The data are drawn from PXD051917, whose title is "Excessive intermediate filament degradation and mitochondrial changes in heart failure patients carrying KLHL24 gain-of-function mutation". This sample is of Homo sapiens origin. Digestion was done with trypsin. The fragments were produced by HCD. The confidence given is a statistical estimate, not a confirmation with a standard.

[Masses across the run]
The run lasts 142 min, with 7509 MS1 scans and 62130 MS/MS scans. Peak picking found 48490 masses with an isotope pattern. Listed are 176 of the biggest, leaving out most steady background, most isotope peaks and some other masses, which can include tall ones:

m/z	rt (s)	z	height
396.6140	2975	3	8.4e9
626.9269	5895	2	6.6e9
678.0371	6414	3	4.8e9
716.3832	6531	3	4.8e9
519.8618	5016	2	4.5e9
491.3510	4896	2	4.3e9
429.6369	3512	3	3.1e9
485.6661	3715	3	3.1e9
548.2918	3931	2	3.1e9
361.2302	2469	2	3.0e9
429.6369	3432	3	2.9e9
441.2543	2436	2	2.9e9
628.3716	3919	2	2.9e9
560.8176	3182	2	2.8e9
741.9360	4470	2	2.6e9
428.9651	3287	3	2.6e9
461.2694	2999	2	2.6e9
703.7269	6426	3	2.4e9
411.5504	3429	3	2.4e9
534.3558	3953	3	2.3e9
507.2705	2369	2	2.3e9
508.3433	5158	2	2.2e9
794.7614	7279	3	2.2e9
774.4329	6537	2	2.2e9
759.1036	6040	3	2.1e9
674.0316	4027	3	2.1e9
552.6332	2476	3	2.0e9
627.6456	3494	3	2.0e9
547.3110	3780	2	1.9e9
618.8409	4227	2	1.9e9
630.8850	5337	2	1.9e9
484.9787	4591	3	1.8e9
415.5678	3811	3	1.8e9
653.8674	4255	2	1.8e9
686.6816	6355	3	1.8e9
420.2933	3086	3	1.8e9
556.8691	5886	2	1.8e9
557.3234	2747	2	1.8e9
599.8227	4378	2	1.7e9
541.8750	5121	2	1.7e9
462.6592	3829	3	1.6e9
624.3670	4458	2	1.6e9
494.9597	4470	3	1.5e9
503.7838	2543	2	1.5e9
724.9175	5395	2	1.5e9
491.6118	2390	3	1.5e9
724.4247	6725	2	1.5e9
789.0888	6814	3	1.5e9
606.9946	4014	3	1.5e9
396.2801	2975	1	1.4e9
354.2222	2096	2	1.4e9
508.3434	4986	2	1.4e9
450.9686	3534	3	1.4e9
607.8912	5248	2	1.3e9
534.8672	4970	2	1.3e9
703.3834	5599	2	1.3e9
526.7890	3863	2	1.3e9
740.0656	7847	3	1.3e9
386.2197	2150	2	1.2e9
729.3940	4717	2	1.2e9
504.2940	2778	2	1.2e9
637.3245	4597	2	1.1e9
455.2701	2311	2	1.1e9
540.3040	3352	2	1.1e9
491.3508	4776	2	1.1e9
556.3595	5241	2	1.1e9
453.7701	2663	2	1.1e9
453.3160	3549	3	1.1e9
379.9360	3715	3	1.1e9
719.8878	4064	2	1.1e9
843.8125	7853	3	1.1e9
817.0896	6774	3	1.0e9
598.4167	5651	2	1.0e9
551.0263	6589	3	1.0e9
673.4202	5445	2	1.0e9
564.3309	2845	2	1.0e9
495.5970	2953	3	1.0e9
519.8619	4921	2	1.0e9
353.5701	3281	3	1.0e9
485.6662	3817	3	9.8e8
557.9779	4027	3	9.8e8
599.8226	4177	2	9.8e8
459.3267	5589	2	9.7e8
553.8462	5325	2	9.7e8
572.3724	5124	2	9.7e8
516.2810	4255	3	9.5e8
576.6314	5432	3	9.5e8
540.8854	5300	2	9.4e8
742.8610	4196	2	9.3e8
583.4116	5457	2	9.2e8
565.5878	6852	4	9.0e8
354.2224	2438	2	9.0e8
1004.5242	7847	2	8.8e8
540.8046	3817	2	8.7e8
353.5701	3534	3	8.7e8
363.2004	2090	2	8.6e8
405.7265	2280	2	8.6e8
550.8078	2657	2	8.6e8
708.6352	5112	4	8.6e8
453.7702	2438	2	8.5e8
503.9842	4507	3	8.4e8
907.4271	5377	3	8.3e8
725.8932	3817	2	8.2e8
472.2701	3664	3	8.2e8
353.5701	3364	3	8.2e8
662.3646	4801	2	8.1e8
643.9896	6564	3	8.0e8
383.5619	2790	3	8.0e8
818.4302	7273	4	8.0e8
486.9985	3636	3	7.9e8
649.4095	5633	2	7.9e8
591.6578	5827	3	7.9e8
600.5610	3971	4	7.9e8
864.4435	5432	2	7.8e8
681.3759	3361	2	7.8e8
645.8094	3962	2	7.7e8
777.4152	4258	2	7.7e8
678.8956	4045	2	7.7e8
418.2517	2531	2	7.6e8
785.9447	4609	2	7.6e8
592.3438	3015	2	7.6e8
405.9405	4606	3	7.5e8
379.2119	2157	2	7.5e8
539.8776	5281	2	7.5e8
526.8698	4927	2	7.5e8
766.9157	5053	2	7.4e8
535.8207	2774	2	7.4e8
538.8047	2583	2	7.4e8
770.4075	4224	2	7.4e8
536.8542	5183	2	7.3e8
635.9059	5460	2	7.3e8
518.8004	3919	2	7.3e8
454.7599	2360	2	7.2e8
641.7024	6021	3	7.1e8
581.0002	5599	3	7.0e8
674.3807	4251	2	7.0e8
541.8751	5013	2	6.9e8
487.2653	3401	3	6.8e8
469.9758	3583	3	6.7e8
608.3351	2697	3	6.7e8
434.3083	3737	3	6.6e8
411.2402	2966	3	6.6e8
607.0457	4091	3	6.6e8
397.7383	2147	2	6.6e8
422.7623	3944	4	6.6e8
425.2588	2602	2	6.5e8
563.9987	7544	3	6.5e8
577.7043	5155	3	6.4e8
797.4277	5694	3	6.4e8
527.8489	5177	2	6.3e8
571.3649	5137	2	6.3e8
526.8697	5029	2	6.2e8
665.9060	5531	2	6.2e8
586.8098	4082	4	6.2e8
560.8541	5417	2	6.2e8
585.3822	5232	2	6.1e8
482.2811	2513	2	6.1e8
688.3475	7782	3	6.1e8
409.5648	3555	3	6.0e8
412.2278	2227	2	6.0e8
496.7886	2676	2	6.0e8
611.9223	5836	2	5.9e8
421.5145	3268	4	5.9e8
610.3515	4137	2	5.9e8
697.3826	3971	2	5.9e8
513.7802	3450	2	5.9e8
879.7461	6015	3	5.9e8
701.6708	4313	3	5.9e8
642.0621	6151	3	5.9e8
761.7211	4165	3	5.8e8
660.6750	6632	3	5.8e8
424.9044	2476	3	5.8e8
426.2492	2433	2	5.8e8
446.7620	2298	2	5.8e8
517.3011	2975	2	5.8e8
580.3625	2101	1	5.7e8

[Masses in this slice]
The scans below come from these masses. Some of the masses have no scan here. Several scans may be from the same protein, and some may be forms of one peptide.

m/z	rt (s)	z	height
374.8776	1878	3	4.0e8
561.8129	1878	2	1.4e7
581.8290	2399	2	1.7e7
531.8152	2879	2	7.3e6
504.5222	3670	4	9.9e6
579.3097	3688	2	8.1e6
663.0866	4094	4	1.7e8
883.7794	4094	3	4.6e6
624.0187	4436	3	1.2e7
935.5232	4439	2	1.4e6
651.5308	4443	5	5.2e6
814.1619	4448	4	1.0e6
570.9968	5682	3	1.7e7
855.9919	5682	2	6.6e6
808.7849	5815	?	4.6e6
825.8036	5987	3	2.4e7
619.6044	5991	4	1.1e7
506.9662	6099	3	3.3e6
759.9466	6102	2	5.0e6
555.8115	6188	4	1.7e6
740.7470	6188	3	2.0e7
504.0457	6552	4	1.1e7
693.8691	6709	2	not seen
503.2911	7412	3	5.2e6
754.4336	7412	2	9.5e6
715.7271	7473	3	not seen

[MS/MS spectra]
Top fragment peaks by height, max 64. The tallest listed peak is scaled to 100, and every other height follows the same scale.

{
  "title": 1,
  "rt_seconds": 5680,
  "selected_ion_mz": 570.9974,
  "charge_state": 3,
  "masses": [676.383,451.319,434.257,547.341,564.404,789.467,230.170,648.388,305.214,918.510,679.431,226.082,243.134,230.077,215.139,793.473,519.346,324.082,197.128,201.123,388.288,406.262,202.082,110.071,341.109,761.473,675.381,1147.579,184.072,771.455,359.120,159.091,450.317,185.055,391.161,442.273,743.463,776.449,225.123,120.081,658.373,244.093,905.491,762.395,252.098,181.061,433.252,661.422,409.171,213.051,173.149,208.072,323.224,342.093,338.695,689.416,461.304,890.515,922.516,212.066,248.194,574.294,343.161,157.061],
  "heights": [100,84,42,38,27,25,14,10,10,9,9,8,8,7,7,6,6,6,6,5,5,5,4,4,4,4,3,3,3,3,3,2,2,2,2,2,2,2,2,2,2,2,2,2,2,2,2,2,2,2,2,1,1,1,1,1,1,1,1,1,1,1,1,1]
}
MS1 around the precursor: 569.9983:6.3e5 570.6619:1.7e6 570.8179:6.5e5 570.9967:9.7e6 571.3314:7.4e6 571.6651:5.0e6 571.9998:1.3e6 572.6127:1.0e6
Marked peaks: [(451.319, "y1+"), (564.404, "y2+"), (679.431, "y3+"), (793.473, "y4+"), (922.516, "y5+"), (434.257, "b1+"), (547.341, "b2+"), (676.383, "b3+"), (789.467, "b4+"), (918.510, "b5+"), (1147.579, "b7+"), (661.422, "y3-H2O+"), (776.449, "y4-NH3+"), (905.491, "y5-NH3+"), (658.373, "b3-H2O+"), (771.455, "b4-H2O+"), (406.262, "a1+"), (519.346, "a2+"), (648.388, "a3+"), (761.473, "a4+"), (890.515, "a5+"), (202.082, "internal-ND-CO"), (215.139, "internal-IE-CO"), (225.123, "internal-IE-H2O"), (226.082, "internal-EN-H2O"), (230.077, "internal-ND"), (243.134, "internal-IE"), (244.093, "internal-EN"), (341.109, "internal-END-H2O"), (343.161, "internal-NDL"), (359.120, "internal-END"), (305.214, "cleaved tag")]
Possible identities: {"[TMTpro]-EIELENDLK[TMTpro]": "99%"}
From: Tubulin-specific chaperone E (TBCE, Q15813)

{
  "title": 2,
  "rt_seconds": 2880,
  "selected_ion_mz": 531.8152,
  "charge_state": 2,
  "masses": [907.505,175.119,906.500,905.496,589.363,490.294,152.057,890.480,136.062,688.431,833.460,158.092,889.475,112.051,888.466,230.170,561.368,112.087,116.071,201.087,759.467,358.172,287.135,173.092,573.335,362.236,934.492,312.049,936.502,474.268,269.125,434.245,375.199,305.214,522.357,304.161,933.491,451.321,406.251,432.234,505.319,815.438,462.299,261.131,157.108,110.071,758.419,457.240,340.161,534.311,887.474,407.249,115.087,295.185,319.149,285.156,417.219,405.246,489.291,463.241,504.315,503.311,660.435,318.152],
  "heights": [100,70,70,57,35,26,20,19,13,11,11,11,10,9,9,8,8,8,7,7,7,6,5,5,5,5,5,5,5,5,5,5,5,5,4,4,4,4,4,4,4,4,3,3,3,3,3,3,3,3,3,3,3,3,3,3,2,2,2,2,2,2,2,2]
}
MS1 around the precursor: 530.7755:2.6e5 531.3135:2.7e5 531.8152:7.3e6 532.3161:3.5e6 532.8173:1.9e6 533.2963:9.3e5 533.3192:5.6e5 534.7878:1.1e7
Marked peaks: [(175.119, "y1+"), (304.161, "y2+"), (375.199, "y3+"), (474.268, "y4+"), (573.335, "y5+"), (362.236, "b1+"), (490.294, "b2+"), (589.363, "b3+"), (688.431, "b4+"), (759.467, "b5+"), (157.108, "y1-H2O+"), (158.092, "y1-NH3+"), (287.135, "y2-NH3+"), (358.172, "y3-NH3+"), (457.240, "y4-NH3+"), (462.299, "a2+"), (561.368, "a3+"), (660.435, "a4+"), (112.087, "immonium R-NH3"), (305.214, "cleaved tag")]
Possible identities: {"[TMTpro]-GQVVAER": "99%"}
From: Isoform 5 of Coronin-6 (CORO6, Q6QEF8-5)

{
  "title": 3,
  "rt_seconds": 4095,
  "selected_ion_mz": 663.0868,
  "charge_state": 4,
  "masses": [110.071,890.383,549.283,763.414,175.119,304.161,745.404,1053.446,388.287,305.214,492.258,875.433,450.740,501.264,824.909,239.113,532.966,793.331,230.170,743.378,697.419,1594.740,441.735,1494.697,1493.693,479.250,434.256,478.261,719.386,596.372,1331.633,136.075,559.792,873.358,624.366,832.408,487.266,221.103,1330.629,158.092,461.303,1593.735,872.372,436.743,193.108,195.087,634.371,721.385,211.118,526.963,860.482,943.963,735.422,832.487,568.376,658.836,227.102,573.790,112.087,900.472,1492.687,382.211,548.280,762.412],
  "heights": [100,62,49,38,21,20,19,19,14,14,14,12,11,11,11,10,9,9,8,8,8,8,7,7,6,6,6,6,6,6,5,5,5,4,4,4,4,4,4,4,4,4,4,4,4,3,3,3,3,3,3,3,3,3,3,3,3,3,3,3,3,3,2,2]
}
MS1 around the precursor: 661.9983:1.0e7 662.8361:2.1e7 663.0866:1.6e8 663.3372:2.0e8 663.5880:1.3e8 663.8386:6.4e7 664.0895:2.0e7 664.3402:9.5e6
Marked peaks: [(175.119, "y1+"), (304.161, "y2+"), (793.331, "y7+"), (890.383, "y8+"), (1053.446, "y9+"), (743.378, "y10++"), (824.909, "y11++"), (875.433, "y12++"), (943.963, "y13++"), (434.256, "b1+"), (549.283, "b2+"), (763.414, "b4+"), (900.472, "b5+"), (450.740, "b5++"), (501.264, "b6++"), (532.966, "b8+++"), (158.092, "y1-NH3+"), (872.372, "y8-H2O+"), (873.358, "y8-NH3+"), (745.404, "b4-H2O+"), (441.735, "b5-H2O++"), (492.258, "b6-H2O++"), (573.790, "b7-H2O++"), (634.371, "a3+"), (735.422, "a4+"), (658.836, "parent-NH3++++"), (211.118, "internal-TH-CO"), (221.103, "internal-TH-H2O"), (227.102, "internal-PE"), (239.113, "internal-TH"), (568.376, "internal-YK[TMTpro]-CO"), (596.372, "internal-YK[TMTpro]"), (697.419, "internal-TYK[TMTpro]"), (860.482, "internal-TYK[TMTpro]Y"), (110.071, "immonium H"), (112.087, "immonium R-NH3"), (136.075, "immonium Y"), (305.214, "cleaved tag")]
Possible identities: {"[TMTpro]-EDITHTYK[TMTpro]YPEGSSEER": "99%"}
From: Protein-glutamine gamma-glutamyltransferase 2 (TGM2, P21980)

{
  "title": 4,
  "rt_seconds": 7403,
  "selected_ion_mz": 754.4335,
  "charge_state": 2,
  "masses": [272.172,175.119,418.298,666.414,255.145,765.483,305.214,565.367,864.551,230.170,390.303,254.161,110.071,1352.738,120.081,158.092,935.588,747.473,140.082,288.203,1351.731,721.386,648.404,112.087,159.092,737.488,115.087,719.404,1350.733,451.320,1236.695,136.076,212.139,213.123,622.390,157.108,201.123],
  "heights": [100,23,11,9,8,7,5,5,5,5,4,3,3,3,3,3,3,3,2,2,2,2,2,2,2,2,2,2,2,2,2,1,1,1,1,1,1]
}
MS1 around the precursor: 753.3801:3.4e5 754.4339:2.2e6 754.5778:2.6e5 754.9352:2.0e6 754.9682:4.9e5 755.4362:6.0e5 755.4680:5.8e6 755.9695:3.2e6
Marked peaks: [(175.119, "y1+"), (272.172, "y2+"), (418.298, "b1+"), (565.367, "b2+"), (666.414, "b3+"), (765.483, "b4+"), (864.551, "b5+"), (935.588, "b6+"), (1236.695, "b8+"), (157.108, "y1-H2O+"), (158.092, "y1-NH3+"), (254.161, "y2-H2O+"), (255.145, "y2-NH3+"), (648.404, "b3-H2O+"), (747.473, "b4-H2O+"), (390.303, "a1+"), (737.488, "a4+"), (201.123, "internal-TV"), (112.087, "immonium R-NH3"), (120.081, "immonium F"), (159.092, "immonium W"), (305.214, "cleaved tag")]
Possible identities: {"[TMTpro]-LFTVVAWDPR": "99%"}
From: Serine hydrolase BPHL (BPHL, Q86WA6)

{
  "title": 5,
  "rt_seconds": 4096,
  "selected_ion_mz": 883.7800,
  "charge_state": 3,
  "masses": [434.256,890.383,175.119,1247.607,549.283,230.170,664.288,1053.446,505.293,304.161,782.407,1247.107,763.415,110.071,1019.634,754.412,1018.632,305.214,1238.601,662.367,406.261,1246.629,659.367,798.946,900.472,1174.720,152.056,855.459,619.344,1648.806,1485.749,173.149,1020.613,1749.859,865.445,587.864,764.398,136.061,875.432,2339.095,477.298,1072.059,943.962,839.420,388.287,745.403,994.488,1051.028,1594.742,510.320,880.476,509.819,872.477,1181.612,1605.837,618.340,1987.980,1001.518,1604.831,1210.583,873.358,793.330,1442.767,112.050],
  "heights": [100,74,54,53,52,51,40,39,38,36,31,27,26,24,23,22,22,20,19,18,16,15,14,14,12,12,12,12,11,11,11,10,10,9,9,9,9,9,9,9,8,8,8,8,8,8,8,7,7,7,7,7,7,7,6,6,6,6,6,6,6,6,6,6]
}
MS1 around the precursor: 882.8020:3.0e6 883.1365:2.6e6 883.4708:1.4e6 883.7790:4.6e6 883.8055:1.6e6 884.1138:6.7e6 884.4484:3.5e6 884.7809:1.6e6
Same neutral mass as scan 3, at another charge and at about the same time. Recurring here: that scan's b5+, y1+, y2+, y7+, y8+, y9+, y12++ and y13++.
Marked peaks: [(175.119, "y1+"), (304.161, "y2+"), (664.288, "y6+"), (793.330, "y7+"), (890.383, "y8+"), (1053.446, "y9+"), (1485.749, "y10+"), (1648.806, "y11+"), (1749.859, "y12+"), (875.432, "y12++"), (943.962, "y13++"), (1987.980, "y14+"), (994.488, "y14++"), (1051.028, "y15++"), (434.256, "b1+"), (549.283, "b2+"), (662.367, "b3+"), (763.415, "b4+"), (900.472, "b5+"), (1001.518, "b6+"), (798.946, "b8++"), (880.476, "b9++"), (873.358, "y8-NH3+"), (745.403, "b4-H2O+"), (406.261, "a1+"), (872.477, "a5+"), (110.071, "immonium H"), (305.214, "cleaved tag")]
Possible identities: {"[TMTpro]-EDITHTYK[TMTpro]YPEGSSEER": "99%"}
From: Protein-glutamine gamma-glutamyltransferase 2 (TGM2, P21980)

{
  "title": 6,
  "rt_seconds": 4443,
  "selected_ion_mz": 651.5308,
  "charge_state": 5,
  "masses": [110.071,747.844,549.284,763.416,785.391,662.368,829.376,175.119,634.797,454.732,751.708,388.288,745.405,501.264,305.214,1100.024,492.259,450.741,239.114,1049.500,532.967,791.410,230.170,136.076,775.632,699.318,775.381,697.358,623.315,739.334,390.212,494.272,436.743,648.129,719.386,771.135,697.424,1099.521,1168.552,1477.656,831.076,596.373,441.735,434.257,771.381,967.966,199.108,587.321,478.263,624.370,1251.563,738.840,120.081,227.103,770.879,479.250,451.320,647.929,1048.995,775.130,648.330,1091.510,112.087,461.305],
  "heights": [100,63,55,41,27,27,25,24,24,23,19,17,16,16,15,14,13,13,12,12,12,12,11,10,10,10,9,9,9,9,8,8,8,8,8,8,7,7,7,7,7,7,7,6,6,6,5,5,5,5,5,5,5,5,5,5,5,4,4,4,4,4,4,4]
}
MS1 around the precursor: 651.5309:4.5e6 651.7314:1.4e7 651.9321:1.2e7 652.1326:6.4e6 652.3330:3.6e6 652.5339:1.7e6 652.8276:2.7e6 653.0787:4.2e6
Compared with scan 5, this peptide measures about 604.30 Da heavier. Recurring here: that scan's b1+, b2+, b3+, b4+ and y1+.
Marked peaks: [(175.119, "y1+"), (494.272, "y4+"), (623.315, "y5+"), (390.212, "y6++"), (454.732, "y7++"), (634.797, "y11++"), (699.318, "y12++"), (747.844, "y13++"), (829.376, "y14++"), (697.358, "y15+++"), (751.708, "y16+++"), (785.391, "y17+++"), (831.076, "y18+++"), (434.257, "b1+"), (549.284, "b2+"), (662.368, "b3+"), (763.416, "b4+"), (450.741, "b5++"), (501.264, "b6++"), (532.967, "b8+++"), (587.321, "b9+++"), (1251.563, "y11-NH3+"), (1477.656, "y13-NH3+"), (738.840, "y13-H2O++"), (739.334, "y13-NH3++"), (745.405, "b4-H2O+"), (441.735, "b5-H2O++"), (492.259, "b6-H2O++"), (647.929, "parent-H2O^5"), (648.129, "parent-NH3^5"), (199.108, "internal-PE-CO"), (227.103, "internal-PE"), (239.114, "internal-TH"), (596.373, "internal-YK[TMTpro]"), (697.424, "internal-TYK[TMTpro]"), (110.071, "immonium H"), (112.087, "immonium R-NH3"), (120.081, "immonium F"), (136.076, "immonium Y"), (305.214, "cleaved tag"), (648.330, "parent-NH3^5 iso1")]
Possible identities: {"[TMTpro]-EDITHTYK[TMTpro]YPEGSSEEREAFTR": "99%"}
From: Protein-glutamine gamma-glutamyltransferase 2 (TGM2, P21980)

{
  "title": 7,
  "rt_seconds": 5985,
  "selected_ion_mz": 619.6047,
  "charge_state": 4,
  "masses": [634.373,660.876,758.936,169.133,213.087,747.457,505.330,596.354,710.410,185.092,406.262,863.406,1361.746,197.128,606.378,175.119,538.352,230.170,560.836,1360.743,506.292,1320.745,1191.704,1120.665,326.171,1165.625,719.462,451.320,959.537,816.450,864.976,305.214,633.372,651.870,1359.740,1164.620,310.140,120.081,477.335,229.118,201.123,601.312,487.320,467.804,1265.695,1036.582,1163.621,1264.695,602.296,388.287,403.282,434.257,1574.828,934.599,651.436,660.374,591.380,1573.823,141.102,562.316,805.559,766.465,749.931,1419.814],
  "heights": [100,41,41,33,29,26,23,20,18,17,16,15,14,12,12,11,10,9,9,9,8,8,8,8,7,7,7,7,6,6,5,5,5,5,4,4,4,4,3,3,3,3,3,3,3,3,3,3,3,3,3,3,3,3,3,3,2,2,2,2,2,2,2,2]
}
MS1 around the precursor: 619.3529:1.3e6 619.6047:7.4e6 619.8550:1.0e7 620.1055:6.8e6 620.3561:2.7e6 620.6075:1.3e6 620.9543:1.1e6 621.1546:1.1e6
Marked peaks: [(175.119, "y1+"), (805.559, "y4+"), (403.282, "y4++"), (934.599, "y5+"), (467.804, "y5++"), (1120.665, "y7+"), (560.836, "y7++"), (1191.704, "y8+"), (596.354, "y8++"), (1320.745, "y9+"), (660.876, "y9++"), (1419.814, "y10+"), (710.410, "y10++"), (758.936, "y11++"), (506.292, "y11+++"), (816.450, "y12++"), (864.976, "y13++"), (406.262, "b1+"), (505.330, "b2+"), (634.373, "b3+"), (747.457, "b4+"), (959.537, "b6+"), (651.870, "y9-H2O++"), (749.931, "y11-H2O++"), (487.320, "b2-H2O+"), (477.335, "a2+"), (606.378, "a3+"), (719.462, "a4+"), (169.133, "internal-PV-CO"), (185.092, "internal-PD-CO"), (197.128, "internal-PV"), (201.123, "internal-VE-CO"), (213.087, "internal-PD"), (229.118, "internal-VE"), (310.140, "internal-PDP"), (326.171, "internal-IPD"), (305.214, "cleaved tag")]
Possible identities: {"[TMTpro]-TVEIPDPVEAGEEVK[TMTpro]VR": "99%"}
From: Protein-glutamine gamma-glutamyltransferase 2 (TGM2, P21980)
Probably co-isolated: [TMTpro]-EAGADDILDISK[TMTpro], charge 3, m/z 619.02; its peaks: y1+ 451.320, y2+ 538.352, b3+ 562.316, y3+ 651.436, y4+ 766.465, b6+ 863.406

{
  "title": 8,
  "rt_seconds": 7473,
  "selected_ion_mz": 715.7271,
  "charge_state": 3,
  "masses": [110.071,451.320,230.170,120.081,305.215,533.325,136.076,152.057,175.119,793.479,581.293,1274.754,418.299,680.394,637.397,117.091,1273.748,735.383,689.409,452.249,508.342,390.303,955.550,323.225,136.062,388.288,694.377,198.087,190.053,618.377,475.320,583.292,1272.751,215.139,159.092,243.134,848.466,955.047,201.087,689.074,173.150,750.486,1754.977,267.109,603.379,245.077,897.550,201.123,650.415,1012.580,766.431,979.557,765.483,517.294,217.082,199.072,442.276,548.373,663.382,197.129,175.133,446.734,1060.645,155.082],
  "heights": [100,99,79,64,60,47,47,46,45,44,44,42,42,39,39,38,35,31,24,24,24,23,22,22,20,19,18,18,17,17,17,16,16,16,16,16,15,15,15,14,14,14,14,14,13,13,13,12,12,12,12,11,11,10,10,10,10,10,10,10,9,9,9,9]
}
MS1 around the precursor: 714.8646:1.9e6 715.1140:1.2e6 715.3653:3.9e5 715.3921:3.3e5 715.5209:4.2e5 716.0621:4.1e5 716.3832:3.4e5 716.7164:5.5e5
Marked peaks: none made
Possible identities: none found

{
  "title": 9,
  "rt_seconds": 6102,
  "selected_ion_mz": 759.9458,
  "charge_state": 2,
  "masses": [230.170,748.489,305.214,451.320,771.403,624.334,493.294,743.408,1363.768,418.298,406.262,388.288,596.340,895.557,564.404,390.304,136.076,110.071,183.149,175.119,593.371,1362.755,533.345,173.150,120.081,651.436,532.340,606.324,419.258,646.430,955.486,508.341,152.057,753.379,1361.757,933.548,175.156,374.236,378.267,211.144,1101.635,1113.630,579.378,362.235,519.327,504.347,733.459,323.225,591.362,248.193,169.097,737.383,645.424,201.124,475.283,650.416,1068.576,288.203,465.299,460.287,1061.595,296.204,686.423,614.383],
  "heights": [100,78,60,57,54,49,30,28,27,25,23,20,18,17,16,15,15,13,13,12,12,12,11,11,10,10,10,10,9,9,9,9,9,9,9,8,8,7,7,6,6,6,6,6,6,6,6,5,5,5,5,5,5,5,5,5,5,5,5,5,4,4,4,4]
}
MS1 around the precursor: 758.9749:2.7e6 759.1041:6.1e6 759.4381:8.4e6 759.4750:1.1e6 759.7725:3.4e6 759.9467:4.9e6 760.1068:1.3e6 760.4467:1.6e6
Marked peaks: [(451.320, "y1+"), (564.404, "y2+"), (651.436, "y3+"), (748.489, "y4+"), (895.557, "y5+"), (1113.630, "y7+"), (406.262, "b1+"), (493.294, "b2+"), (624.334, "b3+"), (771.403, "b4+"), (955.486, "b6+"), (1068.576, "b7+"), (475.283, "b2-H2O+"), (606.324, "b3-H2O+"), (378.267, "a1+"), (465.299, "a2+"), (596.340, "a3+"), (743.408, "a4+"), (201.124, "internal-SL"), (120.081, "immonium F"), (305.214, "cleaved tag")]
Possible identities: {"[TMTpro]-TSMFPSLK[TMTpro]": "99%"}
From: Tubulin-specific chaperone E (TBCE, Q15813)

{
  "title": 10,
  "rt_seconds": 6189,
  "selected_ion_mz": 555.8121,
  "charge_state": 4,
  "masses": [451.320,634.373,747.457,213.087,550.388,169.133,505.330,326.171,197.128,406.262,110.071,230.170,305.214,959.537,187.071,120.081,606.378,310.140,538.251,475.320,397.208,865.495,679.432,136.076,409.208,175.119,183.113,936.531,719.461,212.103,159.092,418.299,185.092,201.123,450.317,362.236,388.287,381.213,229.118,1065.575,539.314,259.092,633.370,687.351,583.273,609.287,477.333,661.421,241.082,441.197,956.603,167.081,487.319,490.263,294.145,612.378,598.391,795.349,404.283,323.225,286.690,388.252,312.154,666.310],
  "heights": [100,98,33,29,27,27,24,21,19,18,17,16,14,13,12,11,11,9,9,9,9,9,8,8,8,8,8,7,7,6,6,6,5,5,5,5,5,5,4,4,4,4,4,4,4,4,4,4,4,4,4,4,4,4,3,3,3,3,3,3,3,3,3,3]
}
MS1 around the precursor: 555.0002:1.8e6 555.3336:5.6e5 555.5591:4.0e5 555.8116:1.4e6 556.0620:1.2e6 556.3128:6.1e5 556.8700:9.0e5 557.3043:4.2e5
Relative to scan 7, this peptide measures about 255.17 Da lighter. The peaks in common include that scan's b1+, b2+, b3+, b4+ and b6+. Shifted by that mass: scan 7's y4+ to 550.388 (y2+ here), y5+ to 679.432 (y3+ here), y7+ to 865.495 (y5+ here), y8+ to 936.531 (y6+ here), y9+ to 1065.575 (y7+ here).
Marked peaks: [(451.320, "y1+"), (550.388, "y2+"), (679.432, "y3+"), (865.495, "y5+"), (936.531, "y6+"), (1065.575, "y7+"), (406.262, "b1+"), (505.330, "b2+"), (634.373, "b3+"), (747.457, "b4+"), (959.537, "b6+"), (661.421, "y3-H2O+"), (487.319, "b2-H2O+"), (477.333, "a2+"), (606.378, "a3+"), (719.461, "a4+"), (169.133, "internal-PV-CO"), (185.092, "internal-PD-CO"), (187.071, "internal-GE"), (197.128, "internal-PV"), (201.123, "internal-VE-CO"), (213.087, "internal-PD"), (229.118, "internal-VE"), (241.082, "internal-EE-H2O"), (259.092, "internal-EE"), (310.140, "internal-PDP"), (312.154, "internal-DPV"), (326.171, "internal-IPD"), (397.208, "internal-PVEA"), (409.208, "internal-PDPV"), (441.197, "internal-DPVE"), (538.251, "internal-PDPVE"), (583.273, "internal-PVEAGE"), (609.287, "internal-PDPVEA"), (305.214, "cleaved tag")]
Possible identities: {"[TMTpro]-TVEIPDPVEAGEEVK[TMTpro]": "99%"}
From: Protein-glutamine gamma-glutamyltransferase 2 (TGM2, P21980)

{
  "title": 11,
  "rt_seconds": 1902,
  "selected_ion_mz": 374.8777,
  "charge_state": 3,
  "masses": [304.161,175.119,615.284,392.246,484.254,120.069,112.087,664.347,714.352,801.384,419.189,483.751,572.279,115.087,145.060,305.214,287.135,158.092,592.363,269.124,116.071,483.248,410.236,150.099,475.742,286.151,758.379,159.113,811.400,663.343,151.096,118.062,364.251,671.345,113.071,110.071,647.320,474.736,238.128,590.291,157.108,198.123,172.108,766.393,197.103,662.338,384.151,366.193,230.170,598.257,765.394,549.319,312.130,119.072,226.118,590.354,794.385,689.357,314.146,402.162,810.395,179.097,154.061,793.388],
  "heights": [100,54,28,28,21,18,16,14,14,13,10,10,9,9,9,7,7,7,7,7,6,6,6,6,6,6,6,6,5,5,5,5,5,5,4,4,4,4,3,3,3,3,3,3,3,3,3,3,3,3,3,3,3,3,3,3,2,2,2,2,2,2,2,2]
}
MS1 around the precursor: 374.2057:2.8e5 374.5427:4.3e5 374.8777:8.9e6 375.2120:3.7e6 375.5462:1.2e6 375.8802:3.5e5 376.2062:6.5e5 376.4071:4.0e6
Marked peaks: [(175.119, "y1+"), (304.161, "y2+"), (419.189, "y3+"), (366.193, "y6++"), (392.246, "b1+"), (410.236, "b5++"), (157.108, "y1-H2O+"), (158.092, "y1-NH3+"), (286.151, "y2-H2O+"), (287.135, "y2-NH3+"), (402.162, "y3-NH3+"), (615.284, "y5-NH3+"), (714.352, "y6-NH3+"), (364.251, "a1+"), (112.087, "immonium R-NH3"), (305.214, "cleaved tag")]
Possible identities: {"[TMTpro]-SVGRDER": "95%"}
From: Protein-glutamine gamma-glutamyltransferase 2 (TGM2, P21980)

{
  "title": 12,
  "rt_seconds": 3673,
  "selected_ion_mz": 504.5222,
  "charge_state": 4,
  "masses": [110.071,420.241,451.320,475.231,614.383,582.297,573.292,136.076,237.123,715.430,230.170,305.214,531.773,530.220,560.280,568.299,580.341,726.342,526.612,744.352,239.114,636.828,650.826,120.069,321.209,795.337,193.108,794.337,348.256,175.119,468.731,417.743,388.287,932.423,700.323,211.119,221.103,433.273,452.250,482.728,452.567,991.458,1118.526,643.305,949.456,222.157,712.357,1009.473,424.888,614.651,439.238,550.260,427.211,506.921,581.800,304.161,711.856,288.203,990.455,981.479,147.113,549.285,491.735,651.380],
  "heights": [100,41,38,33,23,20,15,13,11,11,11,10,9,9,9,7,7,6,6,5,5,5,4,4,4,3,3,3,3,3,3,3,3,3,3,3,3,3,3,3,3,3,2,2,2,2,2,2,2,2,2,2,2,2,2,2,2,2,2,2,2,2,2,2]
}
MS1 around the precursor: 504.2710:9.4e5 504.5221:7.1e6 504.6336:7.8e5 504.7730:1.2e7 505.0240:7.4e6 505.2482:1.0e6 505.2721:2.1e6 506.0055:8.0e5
Marked peaks: [(451.320, "y1+"), (614.383, "y2+"), (715.430, "y3+"), (420.241, "b1+"), (549.285, "b2+"), (949.456, "b5+"), (475.231, "b5++"), (531.773, "b6++"), (582.297, "b7++"), (650.826, "b8++"), (417.743, "y4-H2O++"), (932.423, "b5-NH3+"), (573.292, "b7-H2O++"), (211.119, "internal-TH-CO"), (221.103, "internal-TH-H2O"), (239.114, "internal-TH"), (530.220, "internal-ERED"), (110.071, "immonium H"), (136.076, "immonium Y"), (305.214, "cleaved tag")]
Possible identities: {"[TMTpro]-DEREDITHTYK[TMTpro]": "99%"}
From: Protein-glutamine gamma-glutamyltransferase 2 (TGM2, P21980)

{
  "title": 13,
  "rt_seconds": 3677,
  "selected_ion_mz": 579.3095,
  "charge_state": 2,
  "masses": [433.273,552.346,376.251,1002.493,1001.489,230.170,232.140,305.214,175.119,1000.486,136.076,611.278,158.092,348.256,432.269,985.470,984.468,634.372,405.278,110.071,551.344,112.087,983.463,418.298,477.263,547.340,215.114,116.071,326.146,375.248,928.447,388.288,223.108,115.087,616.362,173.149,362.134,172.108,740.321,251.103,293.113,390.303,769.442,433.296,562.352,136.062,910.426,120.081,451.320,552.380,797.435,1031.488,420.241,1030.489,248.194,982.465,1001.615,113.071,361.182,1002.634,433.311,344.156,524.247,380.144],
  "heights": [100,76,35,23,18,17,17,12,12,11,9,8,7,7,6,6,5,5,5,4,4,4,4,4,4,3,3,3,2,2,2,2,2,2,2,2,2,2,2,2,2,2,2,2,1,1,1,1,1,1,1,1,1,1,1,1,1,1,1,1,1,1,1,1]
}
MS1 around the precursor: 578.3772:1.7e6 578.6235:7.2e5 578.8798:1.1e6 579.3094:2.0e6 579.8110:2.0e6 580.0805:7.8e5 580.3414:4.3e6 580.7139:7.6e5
Marked peaks: [(175.119, "y1+"), (232.140, "y2+"), (361.182, "y3+"), (524.247, "y4+"), (611.278, "y5+"), (740.321, "y6+"), (418.298, "b1+"), (547.340, "b2+"), (634.372, "b3+"), (797.435, "b4+"), (158.092, "y1-NH3+"), (215.114, "y2-NH3+"), (344.156, "y3-NH3+"), (616.362, "b3-H2O+"), (390.303, "a1+"), (769.442, "a4+"), (112.087, "immonium R-NH3"), (136.076, "immonium Y"), (305.214, "cleaved tag")]
Possible identities: {"[TMTpro]-IESYEGR": "99%"}
From: STARD3 N-terminal-like protein (STARD3NL, O95772)

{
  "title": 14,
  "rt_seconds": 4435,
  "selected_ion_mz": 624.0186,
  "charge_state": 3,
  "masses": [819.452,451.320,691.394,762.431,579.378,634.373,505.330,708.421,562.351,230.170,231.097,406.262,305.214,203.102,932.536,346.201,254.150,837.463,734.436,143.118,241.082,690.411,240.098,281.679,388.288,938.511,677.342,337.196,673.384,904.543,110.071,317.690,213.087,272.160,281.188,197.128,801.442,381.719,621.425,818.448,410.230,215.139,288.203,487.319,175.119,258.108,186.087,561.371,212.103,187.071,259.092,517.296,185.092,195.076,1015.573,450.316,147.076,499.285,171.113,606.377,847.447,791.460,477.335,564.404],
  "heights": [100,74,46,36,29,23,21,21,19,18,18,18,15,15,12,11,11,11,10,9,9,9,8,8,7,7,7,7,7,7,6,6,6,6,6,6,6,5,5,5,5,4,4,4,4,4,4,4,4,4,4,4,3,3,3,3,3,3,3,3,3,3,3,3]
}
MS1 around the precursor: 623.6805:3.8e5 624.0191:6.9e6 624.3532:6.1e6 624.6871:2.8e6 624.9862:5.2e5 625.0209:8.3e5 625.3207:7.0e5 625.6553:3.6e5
Marked peaks: [(451.320, "y1+"), (579.378, "y2+"), (708.421, "y3+"), (837.463, "y4+"), (938.511, "y5+"), (406.262, "b1+"), (505.330, "b2+"), (634.373, "b3+"), (691.394, "b4+"), (762.431, "b5+"), (819.452, "b6+"), (932.536, "b7+"), (561.371, "y2-H2O+"), (562.351, "y2-NH3+"), (281.679, "y2-NH3++"), (690.411, "y3-H2O+"), (346.201, "y3-NH3++"), (410.230, "y4-H2O++"), (517.296, "y6-H2O++"), (487.319, "b2-H2O+"), (673.384, "b4-H2O+"), (801.442, "b6-H2O+"), (1015.573, "b8-H2O+"), (477.335, "a2+"), (606.377, "a3+"), (734.436, "a5+"), (791.460, "a6+"), (904.543, "a7+"), (143.118, "internal-GL-CO"), (171.113, "internal-GL"), (186.087, "internal-GAG"), (187.071, "internal-EG"), (197.128, "internal-LT-H2O"), (203.102, "internal-TE-CO"), (213.087, "internal-TE-H2O"), (215.139, "internal-LT"), (231.097, "internal-TE"), (240.098, "internal-EQ-H2O"), (241.082, "internal-EE-H2O"), (254.150, "internal-GLT-H2O"), (258.108, "internal-EQ"), (259.092, "internal-EE"), (272.160, "internal-GLT"), (305.214, "cleaved tag")]
Possible identities: {"[TMTpro]-TVEGAGLTEEQK[TMTpro]": "99%"}
From: Protein-glutamine gamma-glutamyltransferase 2 (TGM2, P21980)

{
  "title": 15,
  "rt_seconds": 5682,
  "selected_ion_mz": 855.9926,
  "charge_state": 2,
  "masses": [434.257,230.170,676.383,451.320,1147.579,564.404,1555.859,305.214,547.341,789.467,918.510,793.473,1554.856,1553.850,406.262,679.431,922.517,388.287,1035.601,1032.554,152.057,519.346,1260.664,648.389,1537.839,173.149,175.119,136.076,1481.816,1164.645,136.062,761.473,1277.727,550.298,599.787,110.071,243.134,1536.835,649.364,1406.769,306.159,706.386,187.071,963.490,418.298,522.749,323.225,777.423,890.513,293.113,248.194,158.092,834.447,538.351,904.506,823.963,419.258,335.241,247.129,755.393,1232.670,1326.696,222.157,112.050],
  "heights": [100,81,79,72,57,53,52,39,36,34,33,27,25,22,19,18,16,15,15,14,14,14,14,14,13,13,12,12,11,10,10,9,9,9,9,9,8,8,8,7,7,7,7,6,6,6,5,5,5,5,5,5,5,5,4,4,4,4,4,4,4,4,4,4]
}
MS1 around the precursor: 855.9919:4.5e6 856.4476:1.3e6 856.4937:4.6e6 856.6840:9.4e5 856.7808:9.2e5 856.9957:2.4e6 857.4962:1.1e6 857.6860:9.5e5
Same neutral mass as scan 1, at another charge and at about the same time. Recurring here: scan 1's b4+, b5+, b7+, y1+, y2+, y3+, y4+ and y5+.
Marked peaks: [(451.320, "y1+"), (564.404, "y2+"), (679.431, "y3+"), (793.473, "y4+"), (922.517, "y5+"), (1035.601, "y6+"), (1164.645, "y7+"), (1277.727, "y8+"), (434.257, "b1+"), (547.341, "b2+"), (676.383, "b3+"), (789.467, "b4+"), (918.510, "b5+"), (1032.554, "b6+"), (1147.579, "b7+"), (1260.664, "b8+"), (904.506, "y5-H2O+"), (406.262, "a1+"), (519.346, "a2+"), (648.389, "a3+"), (761.473, "a4+"), (890.513, "a5+"), (1232.670, "a8+"), (243.134, "internal-IE"), (305.214, "cleaved tag")]
Possible identities: {"[TMTpro]-EIELENDLK[TMTpro]": "99%"}
From: Tubulin-specific chaperone E (TBCE, Q15813)

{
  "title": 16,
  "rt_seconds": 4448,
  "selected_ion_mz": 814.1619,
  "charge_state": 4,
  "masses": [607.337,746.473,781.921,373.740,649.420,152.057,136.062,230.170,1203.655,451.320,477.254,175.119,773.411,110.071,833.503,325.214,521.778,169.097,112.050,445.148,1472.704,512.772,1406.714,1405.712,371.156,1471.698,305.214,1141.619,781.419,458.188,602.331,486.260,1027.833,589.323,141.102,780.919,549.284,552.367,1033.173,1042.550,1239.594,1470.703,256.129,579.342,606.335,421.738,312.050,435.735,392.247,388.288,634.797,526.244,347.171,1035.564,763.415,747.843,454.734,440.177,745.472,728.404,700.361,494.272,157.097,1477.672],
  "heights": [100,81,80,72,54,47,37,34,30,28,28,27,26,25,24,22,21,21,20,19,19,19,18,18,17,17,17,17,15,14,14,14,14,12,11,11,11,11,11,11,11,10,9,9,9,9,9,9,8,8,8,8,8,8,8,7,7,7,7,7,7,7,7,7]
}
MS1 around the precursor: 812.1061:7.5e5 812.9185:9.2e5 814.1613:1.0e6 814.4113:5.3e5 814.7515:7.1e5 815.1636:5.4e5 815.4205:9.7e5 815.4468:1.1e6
The same neutral mass as scan 6, at another charge and at about the same time. Shared peaks include that scan's b2+, b4+, y1+, y4+, y7++, y11++ and y13++.
Marked peaks: [(175.119, "y1+"), (494.272, "y4+"), (454.734, "y7++"), (634.797, "y11++"), (747.843, "y13++"), (549.284, "b2+"), (763.415, "b4+"), (110.071, "immonium H"), (305.214, "cleaved tag")]
Possible identities: {"[TMTpro]-EDITHTYK[TMTpro]YPEGSSEEREAFTR": "90%"}
From: Protein-glutamine gamma-glutamyltransferase 2 (TGM2, P21980)

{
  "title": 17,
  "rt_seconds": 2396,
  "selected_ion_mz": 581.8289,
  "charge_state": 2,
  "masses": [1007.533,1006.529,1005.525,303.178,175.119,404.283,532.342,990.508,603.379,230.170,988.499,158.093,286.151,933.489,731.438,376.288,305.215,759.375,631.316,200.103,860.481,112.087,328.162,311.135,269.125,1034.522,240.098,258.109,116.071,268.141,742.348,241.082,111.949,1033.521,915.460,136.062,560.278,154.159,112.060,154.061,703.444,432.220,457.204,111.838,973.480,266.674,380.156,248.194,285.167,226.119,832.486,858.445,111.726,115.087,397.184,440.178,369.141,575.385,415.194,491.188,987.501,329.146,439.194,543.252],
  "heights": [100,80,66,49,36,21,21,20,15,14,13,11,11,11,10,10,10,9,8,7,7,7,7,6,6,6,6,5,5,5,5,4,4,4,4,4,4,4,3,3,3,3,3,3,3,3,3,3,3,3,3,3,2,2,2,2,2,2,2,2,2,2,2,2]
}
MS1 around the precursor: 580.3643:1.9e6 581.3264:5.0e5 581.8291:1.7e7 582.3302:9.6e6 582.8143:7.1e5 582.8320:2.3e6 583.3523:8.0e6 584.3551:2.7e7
Marked peaks: [(175.119, "y1+"), (303.178, "y2+"), (432.220, "y3+"), (560.278, "y4+"), (631.316, "y5+"), (759.375, "y6+"), (404.283, "b1+"), (532.342, "b2+"), (603.379, "b3+"), (731.438, "b4+"), (860.481, "b5+"), (158.093, "y1-NH3+"), (285.167, "y2-H2O+"), (286.151, "y2-NH3+"), (415.194, "y3-NH3+"), (543.252, "y4-NH3+"), (742.348, "y6-NH3+"), (376.288, "a1+"), (575.385, "a3+"), (703.444, "a4+"), (832.486, "a5+"), (311.135, "internal-AQE-H2O"), (328.162, "internal-QAQ"), (329.146, "internal-AQE"), (457.204, "internal-QAQE"), (112.087, "immonium R-NH3"), (305.215, "cleaved tag")]
Possible identities: {"[TMTpro]-VQAQEQR": "99%"}
From: Isoform 5 of Coronin-6 (CORO6, Q6QEF8-5) (or a close relative)

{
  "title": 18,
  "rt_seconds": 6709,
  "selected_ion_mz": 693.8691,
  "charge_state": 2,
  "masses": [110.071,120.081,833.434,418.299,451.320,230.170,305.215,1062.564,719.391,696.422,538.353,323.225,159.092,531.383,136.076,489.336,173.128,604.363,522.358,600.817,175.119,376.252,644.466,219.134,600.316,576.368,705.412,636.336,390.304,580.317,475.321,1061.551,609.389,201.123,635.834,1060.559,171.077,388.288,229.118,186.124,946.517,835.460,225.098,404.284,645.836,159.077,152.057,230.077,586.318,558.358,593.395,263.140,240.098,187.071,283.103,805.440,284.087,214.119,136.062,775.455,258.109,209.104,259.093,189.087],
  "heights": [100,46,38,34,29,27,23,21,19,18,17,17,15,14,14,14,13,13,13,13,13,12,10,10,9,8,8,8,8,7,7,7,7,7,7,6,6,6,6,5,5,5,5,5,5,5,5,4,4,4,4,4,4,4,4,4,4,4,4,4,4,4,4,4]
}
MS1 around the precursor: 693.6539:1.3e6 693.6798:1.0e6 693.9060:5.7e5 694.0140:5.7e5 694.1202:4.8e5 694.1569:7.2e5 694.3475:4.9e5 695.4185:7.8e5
Marked peaks: none made
Possible identities: not identified

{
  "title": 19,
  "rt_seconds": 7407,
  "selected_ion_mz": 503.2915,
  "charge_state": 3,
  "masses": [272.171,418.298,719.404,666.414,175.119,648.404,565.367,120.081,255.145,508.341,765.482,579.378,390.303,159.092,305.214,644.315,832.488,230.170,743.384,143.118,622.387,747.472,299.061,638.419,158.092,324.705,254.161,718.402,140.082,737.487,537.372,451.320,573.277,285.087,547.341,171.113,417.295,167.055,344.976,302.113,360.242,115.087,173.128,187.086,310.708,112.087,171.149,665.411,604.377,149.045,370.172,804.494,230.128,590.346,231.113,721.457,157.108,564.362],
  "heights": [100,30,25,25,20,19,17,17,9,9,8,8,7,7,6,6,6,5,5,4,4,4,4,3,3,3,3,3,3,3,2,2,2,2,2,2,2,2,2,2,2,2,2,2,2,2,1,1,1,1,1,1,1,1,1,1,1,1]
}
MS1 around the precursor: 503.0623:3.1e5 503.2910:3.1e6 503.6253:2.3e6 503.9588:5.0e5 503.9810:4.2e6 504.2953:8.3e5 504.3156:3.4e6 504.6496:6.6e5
Same neutral mass as scan 4, in a different charge state and at about the same time. The peaks in common include that scan's b1+, b2+, b3+, b4+, y1+ and y2+.
Marked peaks: [(175.119, "y1+"), (272.171, "y2+"), (573.277, "y4+"), (644.315, "y5+"), (743.384, "y6+"), (418.298, "b1+"), (565.367, "b2+"), (666.414, "b3+"), (765.482, "b4+"), (157.108, "y1-H2O+"), (158.092, "y1-NH3+"), (254.161, "y2-H2O+"), (255.145, "y2-NH3+"), (370.172, "y3-NH3+"), (648.404, "b3-H2O+"), (747.472, "b4-H2O+"), (390.303, "a1+"), (537.372, "a2+"), (638.419, "a3+"), (737.487, "a4+"), (143.118, "internal-VA-CO"), (171.113, "internal-VA"), (302.113, "internal-WD"), (112.087, "immonium R-NH3"), (120.081, "immonium F"), (159.092, "immonium W"), (305.214, "cleaved tag")]
Possible identities: {"[TMTpro]-LFTVVAWDPR": "99%"}
From: Serine hydrolase BPHL (BPHL, Q86WA6)

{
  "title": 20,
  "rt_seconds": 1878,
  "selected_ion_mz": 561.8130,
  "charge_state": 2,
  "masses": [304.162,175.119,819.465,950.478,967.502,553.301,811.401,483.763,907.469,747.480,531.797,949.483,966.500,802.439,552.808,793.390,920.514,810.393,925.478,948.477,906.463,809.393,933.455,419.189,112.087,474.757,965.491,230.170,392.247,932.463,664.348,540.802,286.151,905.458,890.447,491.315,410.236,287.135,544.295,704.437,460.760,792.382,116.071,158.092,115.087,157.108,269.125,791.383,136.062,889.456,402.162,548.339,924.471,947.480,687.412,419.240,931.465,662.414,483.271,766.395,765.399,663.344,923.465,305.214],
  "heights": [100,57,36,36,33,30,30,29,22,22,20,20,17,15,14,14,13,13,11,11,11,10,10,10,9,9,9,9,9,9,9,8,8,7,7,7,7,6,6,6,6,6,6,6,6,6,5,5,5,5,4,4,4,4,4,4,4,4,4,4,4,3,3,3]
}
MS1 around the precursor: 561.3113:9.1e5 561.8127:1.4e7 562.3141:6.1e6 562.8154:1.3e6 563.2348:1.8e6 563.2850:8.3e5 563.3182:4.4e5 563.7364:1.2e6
Same neutral mass as scan 11, in a different charge state and at about the same time. The peaks in common include scan 11's b1+, b5++, y1+, y2+ and y3+.
Marked peaks: [(175.119, "y1+"), (304.162, "y2+"), (419.189, "y3+"), (392.247, "b1+"), (491.315, "b2+"), (548.339, "b3+"), (704.437, "b4+"), (819.465, "b5+"), (410.236, "b5++"), (474.757, "b6++"), (157.108, "y1-H2O+"), (158.092, "y1-NH3+"), (286.151, "y2-H2O+"), (287.135, "y2-NH3+"), (402.162, "y3-NH3+"), (687.412, "b4-NH3+"), (802.439, "b5-NH3+"), (552.808, "parent-H2O++"), (553.301, "parent-NH3++"), (112.087, "immonium R-NH3"), (305.214, "cleaved tag")]
Possible identities: {"[TMTpro]-SVGRDER": "99%"}
From: Protein-glutamine gamma-glutamyltransferase 2 (TGM2, P21980)

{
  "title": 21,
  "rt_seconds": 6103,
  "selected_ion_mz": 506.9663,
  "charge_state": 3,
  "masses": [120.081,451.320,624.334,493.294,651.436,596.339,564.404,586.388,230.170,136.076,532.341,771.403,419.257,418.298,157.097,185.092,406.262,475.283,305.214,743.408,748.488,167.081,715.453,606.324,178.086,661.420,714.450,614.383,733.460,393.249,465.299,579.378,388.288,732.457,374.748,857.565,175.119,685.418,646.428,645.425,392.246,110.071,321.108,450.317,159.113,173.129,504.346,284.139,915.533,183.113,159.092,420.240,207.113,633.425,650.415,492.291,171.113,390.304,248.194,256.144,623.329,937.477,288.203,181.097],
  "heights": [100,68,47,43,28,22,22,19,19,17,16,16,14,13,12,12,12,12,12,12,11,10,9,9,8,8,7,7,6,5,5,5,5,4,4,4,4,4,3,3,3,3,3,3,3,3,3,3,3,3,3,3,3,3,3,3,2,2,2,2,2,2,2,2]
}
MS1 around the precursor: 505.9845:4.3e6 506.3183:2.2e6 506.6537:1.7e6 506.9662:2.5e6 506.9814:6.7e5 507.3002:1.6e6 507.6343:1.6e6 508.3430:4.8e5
Same neutral mass as scan 9, in a different charge state and at about the same time. Recurring here: that scan's b1+, b2+, b3+, b4+, y1+, y2+, y3+ and y4+.
Marked peaks: [(451.320, "y1+"), (564.404, "y2+"), (651.436, "y3+"), (748.488, "y4+"), (374.748, "y4++"), (406.262, "b1+"), (493.294, "b2+"), (624.334, "b3+"), (771.403, "b4+"), (633.425, "y3-H2O+"), (475.283, "b2-H2O+"), (606.324, "b3-H2O+"), (937.477, "b6-H2O+"), (465.299, "a2+"), (596.339, "a3+"), (743.408, "a4+"), (157.097, "internal-PS-CO"), (167.081, "internal-PS-H2O"), (185.092, "internal-PS"), (120.081, "immonium F"), (305.214, "cleaved tag")]
Possible identities: {"[TMTpro]-TSMFPSLK[TMTpro]": "99%"}
From: Tubulin-specific chaperone E (TBCE, Q15813)

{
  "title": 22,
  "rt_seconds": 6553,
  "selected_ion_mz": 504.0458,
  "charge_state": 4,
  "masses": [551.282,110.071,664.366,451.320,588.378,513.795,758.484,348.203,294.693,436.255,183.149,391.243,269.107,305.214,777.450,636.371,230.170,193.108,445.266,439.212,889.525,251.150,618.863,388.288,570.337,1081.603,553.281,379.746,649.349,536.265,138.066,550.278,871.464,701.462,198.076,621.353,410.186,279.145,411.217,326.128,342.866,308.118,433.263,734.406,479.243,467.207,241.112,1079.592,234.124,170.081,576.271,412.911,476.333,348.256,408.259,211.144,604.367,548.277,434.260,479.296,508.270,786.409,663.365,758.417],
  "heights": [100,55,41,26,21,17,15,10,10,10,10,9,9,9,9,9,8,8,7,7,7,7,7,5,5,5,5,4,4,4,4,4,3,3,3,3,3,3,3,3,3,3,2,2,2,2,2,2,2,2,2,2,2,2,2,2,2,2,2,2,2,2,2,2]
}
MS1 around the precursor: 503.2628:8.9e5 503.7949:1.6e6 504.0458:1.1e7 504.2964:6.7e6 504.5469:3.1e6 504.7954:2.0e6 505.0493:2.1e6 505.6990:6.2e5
Marked peaks: [(451.320, "y1+"), (588.378, "y2+"), (294.693, "y2++"), (701.462, "y3+"), (758.484, "y4+"), (379.746, "y4++"), (889.525, "y5+"), (445.266, "y5++"), (513.795, "y6++"), (342.866, "y6+++"), (570.337, "y7++"), (618.863, "y8++"), (412.911, "y8+++"), (436.255, "b1+"), (551.282, "b2+"), (664.366, "b3+"), (777.450, "b4+"), (408.259, "a1+"), (636.371, "a3+"), (183.149, "internal-LP-CO"), (211.144, "internal-LP"), (241.112, "internal-HM-CO"), (251.150, "internal-LH"), (269.107, "internal-HM"), (326.128, "internal-HMG"), (348.203, "internal-PLH"), (439.212, "internal-LHMG"), (479.243, "internal-PLHM"), (536.265, "internal-PLHMG"), (649.349, "internal-PLHMGL"), (110.071, "immonium H"), (305.214, "cleaved tag")]
Possible identities: {"[TMTpro]-MDLLPLHMGLHK[TMTpro]": "99%"}
From: Protein-glutamine gamma-glutamyltransferase 2 (TGM2, P21980)

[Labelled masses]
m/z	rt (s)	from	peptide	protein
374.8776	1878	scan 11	[TMTpro]-SVGRDER	TGM2
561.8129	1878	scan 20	[TMTpro]-SVGRDER	TGM2
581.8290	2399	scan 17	[TMTpro]-VQAQEQR	CORO6 (or a close relative)
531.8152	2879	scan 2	[TMTpro]-GQVVAER	CORO6
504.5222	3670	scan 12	[TMTpro]-DEREDITHTYK[TMTpro]	TGM2
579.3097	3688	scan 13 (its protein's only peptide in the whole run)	[TMTpro]-IESYEGR	STARD3NL (rests on one peptide)
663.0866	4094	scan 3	[TMTpro]-EDITHTYK[TMTpro]YPEGSSEER	TGM2
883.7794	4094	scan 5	[TMTpro]-EDITHTYK[TMTpro]YPEGSSEER	TGM2
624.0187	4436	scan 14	[TMTpro]-TVEGAGLTEEQK[TMTpro]	TGM2
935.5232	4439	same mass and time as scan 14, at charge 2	[TMTpro]-TVEGAGLTEEQK[TMTpro]	TGM2
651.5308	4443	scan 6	[TMTpro]-EDITHTYK[TMTpro]YPEGSSEEREAFTR	TGM2
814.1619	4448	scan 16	[TMTpro]-EDITHTYK[TMTpro]YPEGSSEEREAFTR	TGM2
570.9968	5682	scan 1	[TMTpro]-EIELENDLK[TMTpro]	TBCE
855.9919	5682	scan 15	[TMTpro]-EIELENDLK[TMTpro]	TBCE
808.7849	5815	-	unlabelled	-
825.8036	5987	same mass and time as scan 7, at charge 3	[TMTpro]-TVEIPDPVEAGEEVK[TMTpro]VR	TGM2
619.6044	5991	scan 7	[TMTpro]-TVEIPDPVEAGEEVK[TMTpro]VR	TGM2
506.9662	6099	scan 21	[TMTpro]-TSMFPSLK[TMTpro]	TBCE
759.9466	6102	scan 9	[TMTpro]-TSMFPSLK[TMTpro]	TBCE
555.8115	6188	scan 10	[TMTpro]-TVEIPDPVEAGEEVK[TMTpro]	TGM2
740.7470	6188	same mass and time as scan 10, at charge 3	[TMTpro]-TVEIPDPVEAGEEVK[TMTpro]	TGM2
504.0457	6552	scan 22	[TMTpro]-MDLLPLHMGLHK[TMTpro]	TGM2
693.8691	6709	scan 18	unlabelled	-
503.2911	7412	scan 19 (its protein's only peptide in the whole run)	[TMTpro]-LFTVVAWDPR	BPHL (rests on one peptide)
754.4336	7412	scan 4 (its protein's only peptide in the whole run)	[TMTpro]-LFTVVAWDPR	BPHL (rests on one peptide)
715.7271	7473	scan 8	unlabelled	-

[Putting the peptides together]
- Scans 1, 9, 15 and 21: 2 peptides of Tubulin-specific chaperone E (TBCE, Q15813). These scans cover residues 303-310 and 502-510 of its 527 residues.
- Scans 2 and 17: 2 peptides of Isoform 5 of Coronin-6 (CORO6, Q6QEF8-5). These scans cover residues 207-213 and 450-456 of its 472 residues. 1 of the peptides could also come from a close relative.
- Scans 3, 5, 6, 7, 10, 11, 12, 14, 16, 20 and 22: 8 peptides of Protein-glutamine gamma-glutamyltransferase 2 (TGM2, P21980). These scans cover residues 430-458 and 623-663 of its 687 residues.